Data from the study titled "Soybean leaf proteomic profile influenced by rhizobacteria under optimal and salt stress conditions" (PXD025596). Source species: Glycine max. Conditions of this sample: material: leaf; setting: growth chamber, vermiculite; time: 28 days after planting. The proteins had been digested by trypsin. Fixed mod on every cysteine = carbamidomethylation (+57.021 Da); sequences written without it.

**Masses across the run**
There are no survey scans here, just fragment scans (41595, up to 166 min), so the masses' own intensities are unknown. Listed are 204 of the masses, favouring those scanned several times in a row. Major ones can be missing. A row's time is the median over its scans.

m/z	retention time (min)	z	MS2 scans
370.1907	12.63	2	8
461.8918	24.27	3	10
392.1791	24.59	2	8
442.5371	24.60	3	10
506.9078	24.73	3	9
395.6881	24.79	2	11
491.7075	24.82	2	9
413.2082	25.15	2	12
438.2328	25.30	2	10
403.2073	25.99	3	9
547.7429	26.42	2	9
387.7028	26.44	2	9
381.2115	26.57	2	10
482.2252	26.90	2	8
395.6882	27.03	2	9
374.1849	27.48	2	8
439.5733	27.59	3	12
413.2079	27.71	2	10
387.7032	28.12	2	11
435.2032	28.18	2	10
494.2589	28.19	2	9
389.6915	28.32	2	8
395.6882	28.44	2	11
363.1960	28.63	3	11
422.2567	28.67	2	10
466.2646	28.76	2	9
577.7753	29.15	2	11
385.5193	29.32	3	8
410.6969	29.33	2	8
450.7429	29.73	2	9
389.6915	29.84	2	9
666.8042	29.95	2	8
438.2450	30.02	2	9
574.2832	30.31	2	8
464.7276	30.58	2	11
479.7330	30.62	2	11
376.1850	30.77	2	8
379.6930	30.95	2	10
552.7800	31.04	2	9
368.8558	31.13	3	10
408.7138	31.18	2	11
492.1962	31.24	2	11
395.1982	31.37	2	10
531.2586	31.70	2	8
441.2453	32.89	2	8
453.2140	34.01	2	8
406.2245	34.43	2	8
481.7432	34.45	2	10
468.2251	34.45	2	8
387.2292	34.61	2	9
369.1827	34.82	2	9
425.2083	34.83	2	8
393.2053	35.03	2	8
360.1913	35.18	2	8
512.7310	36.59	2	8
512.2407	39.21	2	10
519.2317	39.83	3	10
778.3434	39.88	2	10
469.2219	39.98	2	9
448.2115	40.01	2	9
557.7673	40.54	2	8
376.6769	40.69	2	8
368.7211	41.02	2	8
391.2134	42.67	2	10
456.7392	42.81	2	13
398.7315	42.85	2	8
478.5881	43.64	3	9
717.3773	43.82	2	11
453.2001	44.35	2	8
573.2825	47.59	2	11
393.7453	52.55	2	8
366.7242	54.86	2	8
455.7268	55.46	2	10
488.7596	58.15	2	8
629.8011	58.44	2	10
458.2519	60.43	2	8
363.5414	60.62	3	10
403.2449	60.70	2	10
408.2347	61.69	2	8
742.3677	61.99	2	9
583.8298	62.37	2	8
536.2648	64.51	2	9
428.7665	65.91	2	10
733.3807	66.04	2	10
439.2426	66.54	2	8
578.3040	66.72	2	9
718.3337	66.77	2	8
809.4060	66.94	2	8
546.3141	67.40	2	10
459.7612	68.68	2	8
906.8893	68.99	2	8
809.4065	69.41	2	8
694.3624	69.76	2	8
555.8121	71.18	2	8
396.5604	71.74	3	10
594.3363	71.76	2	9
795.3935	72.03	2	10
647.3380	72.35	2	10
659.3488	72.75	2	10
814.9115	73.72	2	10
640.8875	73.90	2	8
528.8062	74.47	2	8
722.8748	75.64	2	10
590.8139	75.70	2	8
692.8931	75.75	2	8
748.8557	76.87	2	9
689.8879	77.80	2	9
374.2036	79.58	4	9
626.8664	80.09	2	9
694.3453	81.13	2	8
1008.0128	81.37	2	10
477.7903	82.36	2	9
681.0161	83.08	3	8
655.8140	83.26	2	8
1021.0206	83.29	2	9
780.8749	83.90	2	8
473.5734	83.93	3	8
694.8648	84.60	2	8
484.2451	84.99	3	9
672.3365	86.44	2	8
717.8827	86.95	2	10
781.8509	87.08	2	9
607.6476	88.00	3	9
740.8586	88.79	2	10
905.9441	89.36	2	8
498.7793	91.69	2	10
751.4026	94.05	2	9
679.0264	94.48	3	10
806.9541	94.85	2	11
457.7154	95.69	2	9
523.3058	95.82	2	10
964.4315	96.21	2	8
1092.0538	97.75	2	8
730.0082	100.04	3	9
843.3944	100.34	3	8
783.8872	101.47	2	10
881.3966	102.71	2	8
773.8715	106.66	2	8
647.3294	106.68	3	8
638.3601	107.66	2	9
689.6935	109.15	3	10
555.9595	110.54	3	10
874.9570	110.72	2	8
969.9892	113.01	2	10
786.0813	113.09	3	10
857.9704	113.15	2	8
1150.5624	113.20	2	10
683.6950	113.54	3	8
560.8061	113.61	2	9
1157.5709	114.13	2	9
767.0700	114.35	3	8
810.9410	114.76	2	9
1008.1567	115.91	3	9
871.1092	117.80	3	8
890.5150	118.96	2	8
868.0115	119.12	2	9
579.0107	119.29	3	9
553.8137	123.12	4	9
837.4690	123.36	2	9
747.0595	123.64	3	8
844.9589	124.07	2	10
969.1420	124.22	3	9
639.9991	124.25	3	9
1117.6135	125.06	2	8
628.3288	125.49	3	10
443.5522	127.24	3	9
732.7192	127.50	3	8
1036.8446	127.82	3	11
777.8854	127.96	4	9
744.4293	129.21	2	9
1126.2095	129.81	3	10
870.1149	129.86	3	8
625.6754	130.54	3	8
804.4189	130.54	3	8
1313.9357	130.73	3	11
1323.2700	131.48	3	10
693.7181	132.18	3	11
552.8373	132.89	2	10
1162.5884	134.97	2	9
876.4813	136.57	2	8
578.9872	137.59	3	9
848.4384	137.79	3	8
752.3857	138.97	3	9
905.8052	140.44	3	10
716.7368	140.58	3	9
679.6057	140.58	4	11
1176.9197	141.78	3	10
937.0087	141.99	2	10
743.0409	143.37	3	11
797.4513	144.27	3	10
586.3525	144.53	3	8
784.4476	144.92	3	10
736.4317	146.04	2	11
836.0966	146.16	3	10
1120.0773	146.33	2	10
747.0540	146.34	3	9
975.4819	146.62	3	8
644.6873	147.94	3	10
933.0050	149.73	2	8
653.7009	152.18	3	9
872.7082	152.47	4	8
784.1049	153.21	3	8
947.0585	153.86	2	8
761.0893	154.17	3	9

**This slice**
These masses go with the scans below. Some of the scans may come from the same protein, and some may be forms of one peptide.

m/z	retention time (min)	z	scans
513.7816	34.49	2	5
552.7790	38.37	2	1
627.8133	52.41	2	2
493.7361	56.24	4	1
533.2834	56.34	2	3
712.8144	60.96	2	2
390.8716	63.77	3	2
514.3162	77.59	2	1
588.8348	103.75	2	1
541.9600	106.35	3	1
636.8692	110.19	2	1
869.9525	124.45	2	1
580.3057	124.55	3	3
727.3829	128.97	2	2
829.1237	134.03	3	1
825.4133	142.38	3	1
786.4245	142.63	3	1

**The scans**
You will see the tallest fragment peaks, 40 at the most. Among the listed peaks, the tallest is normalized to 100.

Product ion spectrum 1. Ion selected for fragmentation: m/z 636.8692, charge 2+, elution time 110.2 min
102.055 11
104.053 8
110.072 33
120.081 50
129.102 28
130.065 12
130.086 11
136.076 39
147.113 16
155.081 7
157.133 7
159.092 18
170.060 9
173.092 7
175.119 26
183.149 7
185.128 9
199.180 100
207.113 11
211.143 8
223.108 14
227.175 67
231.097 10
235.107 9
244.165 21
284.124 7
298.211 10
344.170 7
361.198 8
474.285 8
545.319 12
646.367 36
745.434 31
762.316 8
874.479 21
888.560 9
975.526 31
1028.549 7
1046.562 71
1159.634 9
Best match: ILATEVTALWR
Certainty: almost certain
Next best: none close
Protein: Uricase-2 isozyme 2 (O04104)
Labelled peaks: 102.06: E immonium; 155.08: int. AT-18; 157.13: int. LA-28; 159.09: W immonium; 173.09: int. AT; 175.12: y1; 185.13: int. LA; 199.18: a2; 227.18: b2; 231.10: int. TE; 298.21: b3; 344.17: y2-17; 361.20: y2; 474.29: y3; 545.32: y4; 646.37: y5; 745.43: y6; 874.48: y7; 975.53: y8; 1028.55: y9-18; 1046.56: y9

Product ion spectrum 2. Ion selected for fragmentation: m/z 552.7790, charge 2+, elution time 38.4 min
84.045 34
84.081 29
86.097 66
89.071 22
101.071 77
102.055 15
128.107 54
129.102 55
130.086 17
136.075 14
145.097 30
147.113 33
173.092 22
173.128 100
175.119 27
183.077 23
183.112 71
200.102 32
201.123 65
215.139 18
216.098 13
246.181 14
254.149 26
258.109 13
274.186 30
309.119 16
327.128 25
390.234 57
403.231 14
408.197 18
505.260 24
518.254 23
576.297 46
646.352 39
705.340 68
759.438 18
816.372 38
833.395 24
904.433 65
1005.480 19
Best match: VTAQEADGSVK
Certainty: almost certain
Next best: none close
Protein: FAS1 domain-containing protein (LOC100790599, I1LRM9)
Labelled peaks: 84.05: E-18 immonium; 84.08: K-17 immonium; 101.07: Q immonium; 102.06: E immonium; 129.10: y1-18; 130.09: y1-17; 145.10: int. TA-28; 147.11: y1; 173.09: int. TA; 173.13: a2; 183.11: b2-18; 200.10: int. AQ; 201.12: b2; 246.18: y2; 254.15: b3-18; 258.11: int. QE; 390.23: y4; 408.20: y8-18^2+; 505.26: y5; 576.30: y6; 705.34: y7; 816.37: y8-17; 833.40: y8; 904.43: y9; 1005.48: y10

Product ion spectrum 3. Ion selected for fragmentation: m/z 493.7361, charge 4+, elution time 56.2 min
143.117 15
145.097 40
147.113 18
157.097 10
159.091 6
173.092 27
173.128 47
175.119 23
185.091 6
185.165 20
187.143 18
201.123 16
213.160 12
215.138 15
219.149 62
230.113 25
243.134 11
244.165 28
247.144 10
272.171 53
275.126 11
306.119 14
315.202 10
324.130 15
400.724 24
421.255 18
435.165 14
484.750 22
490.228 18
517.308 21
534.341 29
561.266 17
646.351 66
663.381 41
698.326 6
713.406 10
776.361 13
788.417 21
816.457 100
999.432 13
Best match: FVLTTHHHWDHAGGNDK
Certainty: highly likely
Next best: none close
Protein: hydroxyacylglutathione hydrolase (GLYII-8, I1MB50)
Labelled peaks: 147.11: y1; 159.09: W immonium; 219.15: a2; 247.14: b2; 490.23: y5; 561.27: y6; 698.33: y7; 999.43: y9

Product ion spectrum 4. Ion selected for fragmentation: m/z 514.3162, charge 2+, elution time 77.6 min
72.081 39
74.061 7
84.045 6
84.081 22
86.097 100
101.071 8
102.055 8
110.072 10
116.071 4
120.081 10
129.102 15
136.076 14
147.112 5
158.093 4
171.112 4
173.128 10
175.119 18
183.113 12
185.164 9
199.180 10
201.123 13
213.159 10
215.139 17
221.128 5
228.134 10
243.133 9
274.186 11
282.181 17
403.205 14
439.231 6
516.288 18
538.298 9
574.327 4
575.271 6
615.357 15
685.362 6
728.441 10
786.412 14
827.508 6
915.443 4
Best match: VTVLVIGGGGR
Certainty: almost certain
Next best: none close
Protein: phosphoribosylamine--glycine ligase (PURD, K7LJM6)
Labelled peaks: 72.08: V immonium; 74.06: T immonium; 86.10: L/I immonium; 158.09: y1-17; 171.11: int. IG; 173.13: a2; 175.12: y1; 183.11: b2-18; 185.16: int. VL-28; 201.12: b2; 213.16: int. VL; 228.13: int. IGG; 282.18: b3-18; 403.21: y5; 516.29: y6; 615.36: y7; 728.44: y8; 827.51: y9

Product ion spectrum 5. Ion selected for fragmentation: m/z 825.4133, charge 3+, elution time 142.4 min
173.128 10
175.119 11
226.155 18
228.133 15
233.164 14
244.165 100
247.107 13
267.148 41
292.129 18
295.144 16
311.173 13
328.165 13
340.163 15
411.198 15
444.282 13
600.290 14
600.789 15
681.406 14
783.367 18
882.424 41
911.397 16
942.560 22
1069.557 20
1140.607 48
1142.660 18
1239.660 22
Best match: FFEGTAEQMYQSLNVTLASLPK
Certainty: about even
Next best: none close
Protein: hydroxyacylglutathione hydrolase (GLYII-8, I1MB50), if the peptide is right
Labelled peaks: 226.16: y2-18; 244.17: y2; 267.15: a2; 295.14: b2; 444.28: y4; 942.56: y9

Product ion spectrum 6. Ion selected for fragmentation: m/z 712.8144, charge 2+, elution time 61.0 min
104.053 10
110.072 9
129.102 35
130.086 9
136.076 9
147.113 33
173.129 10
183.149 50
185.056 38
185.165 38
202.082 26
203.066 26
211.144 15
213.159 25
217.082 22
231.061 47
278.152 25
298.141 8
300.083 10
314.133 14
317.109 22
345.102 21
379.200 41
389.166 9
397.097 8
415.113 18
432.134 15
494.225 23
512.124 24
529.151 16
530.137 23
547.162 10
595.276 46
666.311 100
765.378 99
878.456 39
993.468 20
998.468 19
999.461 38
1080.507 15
Best match: DDNSDIVATDTMK
Certainty: almost certain
Next best: none close
Protein: Uricase-2 isozyme 2 (O04104)
Labelled peaks: 104.05: M immonium; 129.10: y1-18; 130.09: y1-17; 147.11: y1; 185.17: int. IV-28; 202.08: int. NS; 203.07: a2; 213.16: int. IV; 217.08: int. TD; 231.06: b2; 278.15: y2; 317.11: a3; 345.10: b3; 379.20: y3; 389.17: int. ATDT; 415.11: b4-17; 432.13: b4; 494.23: y4; 529.15: b5-18; 530.14: b5-17; 547.16: b5; 595.28: y5; 666.31: y6; 765.38: y7; 878.46: y8

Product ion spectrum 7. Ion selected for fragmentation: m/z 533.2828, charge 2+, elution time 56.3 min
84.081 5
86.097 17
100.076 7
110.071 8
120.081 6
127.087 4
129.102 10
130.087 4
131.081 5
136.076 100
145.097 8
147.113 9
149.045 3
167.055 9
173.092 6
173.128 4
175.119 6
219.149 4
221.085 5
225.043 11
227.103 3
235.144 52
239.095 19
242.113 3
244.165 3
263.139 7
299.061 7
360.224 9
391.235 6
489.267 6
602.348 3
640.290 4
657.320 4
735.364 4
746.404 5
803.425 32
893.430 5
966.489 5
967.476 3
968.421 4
Best match: VYGGSIENVK
Certainty: almost certain
Next best: none close
Protein: hydroxyacylglutathione hydrolase (GLYII-8, I1MB50)
Labelled peaks: 84.08: K-17 immonium; 86.10: L/I immonium; 129.10: y1-18; 130.09: y1-17; 136.08: Y immonium; 147.11: y1; 235.14: a2; 263.14: b2; 360.22: y3; 489.27: y4; 602.35: y5; 746.40: y7; 803.43: y8; 966.49: y9

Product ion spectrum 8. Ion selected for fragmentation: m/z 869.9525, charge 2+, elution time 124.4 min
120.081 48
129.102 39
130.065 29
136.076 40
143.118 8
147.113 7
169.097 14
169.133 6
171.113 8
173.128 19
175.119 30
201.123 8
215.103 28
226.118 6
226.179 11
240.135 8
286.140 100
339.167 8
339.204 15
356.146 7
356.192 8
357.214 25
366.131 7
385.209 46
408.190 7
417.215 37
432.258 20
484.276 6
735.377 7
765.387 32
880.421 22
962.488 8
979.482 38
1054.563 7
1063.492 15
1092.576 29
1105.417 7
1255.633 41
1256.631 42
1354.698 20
Best match: VDAVVYLVDAFDKER
Certainty: almost certain
Next best: none close
Protein: small monomeric GTPase (LOC100499682, I1MGG9)
Labelled peaks: 120.08: F immonium; 136.08: Y immonium; 143.12: int. AV-28; 171.11: int. AV; 175.12: y1; 215.10: b2; 286.14: b3; 357.21: a4; 385.21: b4; 432.26: y3; 484.28: b5; 765.39: y6; 880.42: y7; 979.48: y8; 1092.58: y9; 1255.63: y10; 1256.63: y10 13C; 1354.70: y11

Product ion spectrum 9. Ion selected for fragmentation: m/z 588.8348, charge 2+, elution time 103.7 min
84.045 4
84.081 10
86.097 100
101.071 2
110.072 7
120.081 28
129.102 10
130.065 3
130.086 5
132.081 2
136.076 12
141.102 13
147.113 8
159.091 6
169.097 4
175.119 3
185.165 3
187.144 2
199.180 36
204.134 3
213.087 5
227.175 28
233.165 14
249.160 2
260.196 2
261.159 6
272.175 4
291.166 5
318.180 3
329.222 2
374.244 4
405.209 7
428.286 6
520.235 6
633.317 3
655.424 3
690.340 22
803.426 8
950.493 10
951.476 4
Best match: ILFLGLDNSGK
Certainty: almost certain
Next best: none close
Protein: a variant or close relative of small monomeric GTPase (LOC100499682, I1MGG9)
Labelled peaks: 84.08: K-17 immonium; 86.10: L/I immonium; 120.08: F immonium; 129.10: y1-18; 130.09: y1-17; 147.11: y1; 199.18: a2; 204.13: y2; 227.18: b2; 233.17: int. LF-28; 261.16: int. LF; 291.17: y3; 318.18: int. FLG; 374.24: b3; 405.21: y4; 520.24: y5; 633.32: y6; 690.34: y7; 803.43: y8; 950.49: y9

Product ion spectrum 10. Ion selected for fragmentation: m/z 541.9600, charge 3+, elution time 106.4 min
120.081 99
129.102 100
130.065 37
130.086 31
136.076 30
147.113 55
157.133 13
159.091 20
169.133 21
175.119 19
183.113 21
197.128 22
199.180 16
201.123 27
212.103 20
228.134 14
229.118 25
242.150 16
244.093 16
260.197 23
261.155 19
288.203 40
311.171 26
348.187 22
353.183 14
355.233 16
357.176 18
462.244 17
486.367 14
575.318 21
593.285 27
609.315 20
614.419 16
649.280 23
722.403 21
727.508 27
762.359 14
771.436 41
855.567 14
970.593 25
Best match: MPNLHFLPVNISNK
Certainty: highly likely
Next best: none close
Protein: Uricase-2 isozyme 2 (O04104)
Labelled peaks: 120.08: F immonium; 129.10: y1-18; 130.09: y1-17; 147.11: y1; 261.16: y2; 311.17: int. PVN; 348.19: y3; 462.24: int. PNLH; 575.32: y5; 593.29: b5; 609.32: int. PNLHF; 722.40: int. PNLHFL; 771.44: y7
Probable co-eluting peptide: LDQLQLLLK (2+, m/z 542.34): 229.12: b2; 260.20: y2; 357.18: b3; 486.37: y4; 614.42: y5; 727.51: y6; 855.57: y7; 970.59: y8

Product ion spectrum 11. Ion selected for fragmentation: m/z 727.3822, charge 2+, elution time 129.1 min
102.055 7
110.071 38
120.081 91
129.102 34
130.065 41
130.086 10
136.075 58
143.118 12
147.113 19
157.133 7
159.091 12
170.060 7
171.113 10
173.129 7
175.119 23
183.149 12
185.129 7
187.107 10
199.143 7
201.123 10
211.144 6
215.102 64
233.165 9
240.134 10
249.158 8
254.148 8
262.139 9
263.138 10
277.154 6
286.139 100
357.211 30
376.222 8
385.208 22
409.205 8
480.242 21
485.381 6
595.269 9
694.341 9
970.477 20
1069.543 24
Compared with scan 8, the neutral mass is about 285.14 Da lighter. The peaks in common include scan 8's b2, b3 and b4. Moved by the same mass: that scan's y3 to 147.11 (y1 here), y6 to 480.24 (y4 here), y7 to 595.27 (y5 here), y8 to 694.34 (y6 here), y10 to 970.48 (y8 here).
Best match: VDAVVYLVDAFDK
Certainty: almost certain
Next best: none close
Protein: small monomeric GTPase (LOC100499682, I1MGG9)
Labelled peaks: 120.08: F immonium; 129.10: y1-18; 130.09: y1-17; 136.08: Y immonium; 143.12: int. AV-28; 147.11: y1; 171.11: int. AV; 187.11: a2; 199.14: int. VV; 215.10: b2; 249.16: int. YL-28; 262.14: y2; 263.14: int. VY; 277.15: int. YL; 286.14: b3; 357.21: a4; 376.22: int. VYL; 385.21: b4; 409.21: y3; 480.24: y4; 595.27: y5; 694.34: y6; 970.48: y8; 1069.54: y9

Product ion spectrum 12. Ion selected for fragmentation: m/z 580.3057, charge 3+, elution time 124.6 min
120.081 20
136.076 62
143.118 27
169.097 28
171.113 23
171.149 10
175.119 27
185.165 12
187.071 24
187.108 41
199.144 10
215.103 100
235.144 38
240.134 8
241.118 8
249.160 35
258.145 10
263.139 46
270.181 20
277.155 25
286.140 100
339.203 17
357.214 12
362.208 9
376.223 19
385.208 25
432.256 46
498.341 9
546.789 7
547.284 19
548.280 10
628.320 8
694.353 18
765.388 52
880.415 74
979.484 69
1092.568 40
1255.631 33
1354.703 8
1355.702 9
The same neutral mass as scan 8, at another charge and at about the same time. Shared peaks include that scan's y1, y3, y6, y7, y8, y9, y10 and y11.
Best match: VDAVVYLVDAFDKER
Certainty: almost certain
Next best: none close
Protein: small monomeric GTPase (LOC100499682, I1MGG9)
Labelled peaks: 120.08: F immonium; 136.08: Y immonium; 143.12: int. AV-28; 171.11: int. AV; 171.15: int. VV-28; 175.12: y1; 187.07: int. DA; 187.11: a2; 199.14: int. VV; 215.10: b2; 235.14: int. VY-28; 249.16: int. YL-28; 258.15: a3; 263.14: int. VY; 270.18: int. AVV; 277.16: int. YL; 286.14: b3; 357.21: a4; 362.21: int. VVY; 376.22: int. VYL; 385.21: b4; 432.26: y3; 546.79: y9^2+; 547.28: y4; 628.32: y10^2+; 694.35: y5; 765.39: y6; 880.42: y7; 979.48: y8; 1092.57: y9; 1255.63: y10; 1354.70: y11; 1355.70: y11 13C

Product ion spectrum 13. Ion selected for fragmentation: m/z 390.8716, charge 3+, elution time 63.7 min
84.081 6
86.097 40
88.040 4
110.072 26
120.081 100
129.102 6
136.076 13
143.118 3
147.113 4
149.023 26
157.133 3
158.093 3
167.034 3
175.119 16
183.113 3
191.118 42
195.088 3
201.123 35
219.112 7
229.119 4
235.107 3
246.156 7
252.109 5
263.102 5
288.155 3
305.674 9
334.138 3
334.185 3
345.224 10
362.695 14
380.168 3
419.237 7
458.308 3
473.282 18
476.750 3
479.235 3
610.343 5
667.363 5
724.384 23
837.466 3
Best match: AFDLGGHQVAR
Certainty: almost certain
Next best: none close
Protein: small monomeric GTPase (LOC100499682, I1MGG9)
Labelled peaks: 86.10: L/I immonium; 88.04: D immonium; 110.07: H immonium; 120.08: F immonium; 158.09: y1-17; 175.12: y1; 191.12: a2; 195.09: int. GH; 201.12: int. DL-28; 219.11: b2; 229.12: int. DL; 235.11: int. FD-28; 246.16: y2; 252.11: int. GGH; 263.10: int. FD; 305.67: y5^2+; 334.14: b3; 334.19: y6^2+; 345.22: y3; 362.70: y7^2+; 380.17: int. GGHQ; 419.24: y8^2+; 473.28: y4; 476.75: y9^2+; 610.34: y5; 667.36: y6; 724.38: y7; 837.47: y8

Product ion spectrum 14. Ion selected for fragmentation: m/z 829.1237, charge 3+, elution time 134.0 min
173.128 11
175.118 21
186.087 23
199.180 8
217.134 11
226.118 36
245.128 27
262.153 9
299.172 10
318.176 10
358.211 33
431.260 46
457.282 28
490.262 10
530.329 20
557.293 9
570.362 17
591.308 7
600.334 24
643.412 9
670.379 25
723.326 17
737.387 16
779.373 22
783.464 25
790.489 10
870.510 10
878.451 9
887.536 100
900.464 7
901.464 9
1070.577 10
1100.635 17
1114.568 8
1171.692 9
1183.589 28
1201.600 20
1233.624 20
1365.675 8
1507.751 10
Best match: KELDALLSDESLANVPFLVLGNK
Certainty: almost certain
Next best: none close
Protein: small monomeric GTPase (LOC100499682, I1MGG9)
Labelled peaks: 186.09: int. AN; 217.13: int. PF-28; 245.13: int. PF; 299.17: int. LAN; 318.18: y3; 358.21: int. PFL; 431.26: y4; 457.28: int. VPFL; 530.33: y5; 557.29: b5; 570.36: int. PFLVL; 643.41: y6; 670.38: b6; 783.46: b7; 790.49: y7; 870.51: b8; 887.54: y8; 1100.64: y10; 1114.57: b10; 1171.69: y11; 1183.59: b11-18; 1201.60: b11

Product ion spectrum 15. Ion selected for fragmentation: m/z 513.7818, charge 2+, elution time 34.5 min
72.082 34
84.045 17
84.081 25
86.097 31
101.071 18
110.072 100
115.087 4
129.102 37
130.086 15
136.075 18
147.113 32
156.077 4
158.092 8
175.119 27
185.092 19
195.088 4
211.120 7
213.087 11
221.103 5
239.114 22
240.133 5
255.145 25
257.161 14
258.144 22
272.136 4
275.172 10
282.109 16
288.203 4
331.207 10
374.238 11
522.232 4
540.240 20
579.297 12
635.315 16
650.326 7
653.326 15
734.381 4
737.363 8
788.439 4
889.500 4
Best match: HTTEAIVQK
Certainty: almost certain
Next best: none close
Protein: Uricase-2 isozyme 2 (O04104)
Labelled peaks: 72.08: V immonium; 84.05: E-18 immonium; 84.08: K-17 immonium; 86.10: L/I immonium; 101.07: Q immonium; 110.07: H immonium; 129.10: y1-18; 130.09: y1-17; 147.11: y1; 211.12: a2; 221.10: b2-18; 239.11: b2; 257.16: y2-18; 258.14: y2-17; 275.17: y2; 374.24: y3; 522.23: b5-18; 540.24: b5; 635.32: b6-18; 653.33: b6; 734.38: b7-18; 889.50: y8

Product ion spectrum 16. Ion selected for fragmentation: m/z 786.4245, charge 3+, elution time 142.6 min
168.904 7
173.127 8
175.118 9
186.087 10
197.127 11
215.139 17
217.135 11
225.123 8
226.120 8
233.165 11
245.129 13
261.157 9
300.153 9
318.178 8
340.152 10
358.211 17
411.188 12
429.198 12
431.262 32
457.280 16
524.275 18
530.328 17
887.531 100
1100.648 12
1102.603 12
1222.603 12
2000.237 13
Relative to scan 14, this peptide measures about 128.10 Da lighter. The peaks in common include scan 14's y3, y4, y5, y8 and y10. Moved by the same mass: that scan's b5 to 429.20 (b4 here).
Best match: ELDALLSDESLANVPFLVLGNK
Certainty: highly likely
Next best: none close
Protein: small monomeric GTPase (LOC100499682, I1MGG9)
Labelled peaks: 186.09: int. AN; 197.13: int. VP; 215.14: a2; 217.14: int. PF-28; 225.12: b2-18; 245.13: int. PF; 261.16: y2; 300.15: int. LDA; 318.18: y3; 340.15: b3-18; 358.21: int. PFL; 411.19: b4-18; 429.20: b4; 431.26: y4; 457.28: int. VPFL; 524.28: b5-18; 530.33: y5; 887.53: y8; 1100.65: y10

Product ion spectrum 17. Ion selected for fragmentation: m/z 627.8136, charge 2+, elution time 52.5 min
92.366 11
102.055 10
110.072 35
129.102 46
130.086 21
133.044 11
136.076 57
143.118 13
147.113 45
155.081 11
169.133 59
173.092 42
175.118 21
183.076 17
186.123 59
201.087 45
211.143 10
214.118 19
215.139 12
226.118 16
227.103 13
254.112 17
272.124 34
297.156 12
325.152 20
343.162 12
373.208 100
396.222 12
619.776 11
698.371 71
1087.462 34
Best match: EAAAVDPVEPEK
Certainty: almost certain
Next best: none close
Protein: hydroxyacylglutathione hydrolase (GLYII-8, I1MB50)
Labelled peaks: 102.06: a1; 129.10: y1-18; 130.09: y1-17; 147.11: y1; 173.09: a2; 183.08: b2-18; 201.09: b2; 214.12: int. AAA; 227.10: int. EP; 254.11: b3-18; 272.12: b3; 325.15: b4-18; 343.16: b4; 373.21: y3; 698.37: y6

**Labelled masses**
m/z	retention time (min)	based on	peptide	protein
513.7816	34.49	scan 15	HTTEAIVQK	Uricase-2 isozyme 2 (O04104)
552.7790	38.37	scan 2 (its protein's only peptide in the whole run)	VTAQEADGSVK	FAS1 domain-containing protein (I1LRM9) (rests on one peptide)
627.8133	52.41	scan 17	EAAAVDPVEPEK	GLYII-8
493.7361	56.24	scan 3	FVLTTHHHWDHAGGNDK	GLYII-8
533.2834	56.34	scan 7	VYGGSIENVK	GLYII-8
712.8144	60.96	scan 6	DDNSDIVATDTMK	Uricase-2 isozyme 2 (O04104)
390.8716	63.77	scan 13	AFDLGGHQVAR	small monomeric GTPase (I1MGG9)
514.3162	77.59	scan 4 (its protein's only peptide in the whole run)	VTVLVIGGGGR	PURD (rests on one peptide)
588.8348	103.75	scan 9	ILFLGLDNSGK	a variant or close relative of small monomeric GTPase (I1MGG9)
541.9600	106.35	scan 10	MPNLHFLPVNISNK	Uricase-2 isozyme 2 (O04104)
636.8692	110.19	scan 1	ILATEVTALWR	Uricase-2 isozyme 2 (O04104)
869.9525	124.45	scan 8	VDAVVYLVDAFDKER	small monomeric GTPase (I1MGG9)
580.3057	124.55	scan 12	VDAVVYLVDAFDKER	small monomeric GTPase (I1MGG9)
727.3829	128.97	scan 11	VDAVVYLVDAFDK	small monomeric GTPase (I1MGG9)
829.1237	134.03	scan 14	KELDALLSDESLANVPFLVLGNK	small monomeric GTPase (I1MGG9)
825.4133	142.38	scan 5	FFEGTAEQMYQSLNVTLASLPK (uncertain)	GLYII-8, if the peptide is right
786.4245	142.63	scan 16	ELDALLSDESLANVPFLVLGNK	small monomeric GTPase (I1MGG9)

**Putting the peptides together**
- Scans 1, 6, 10 and 15: 4 peptides of Uricase-2 isozyme 2 (O04104). These scans cover residues 56-68, 135-143, 184-194 and 263-276 of its 309 residues.
- Scans 3, 7 and 17: 3 peptides of hydroxyacylglutathione hydrolase (GLYII-8, I1MB50). These scans cover residues 24-35, 49-65 and 75-84 of its 258 residues. Scan 5 may belong here too.
- Scans 8, 9, 11, 12, 13, 14 and 16: 6 peptides of small monomeric GTPase (LOC100499682, I1MGG9) or of its close relatives.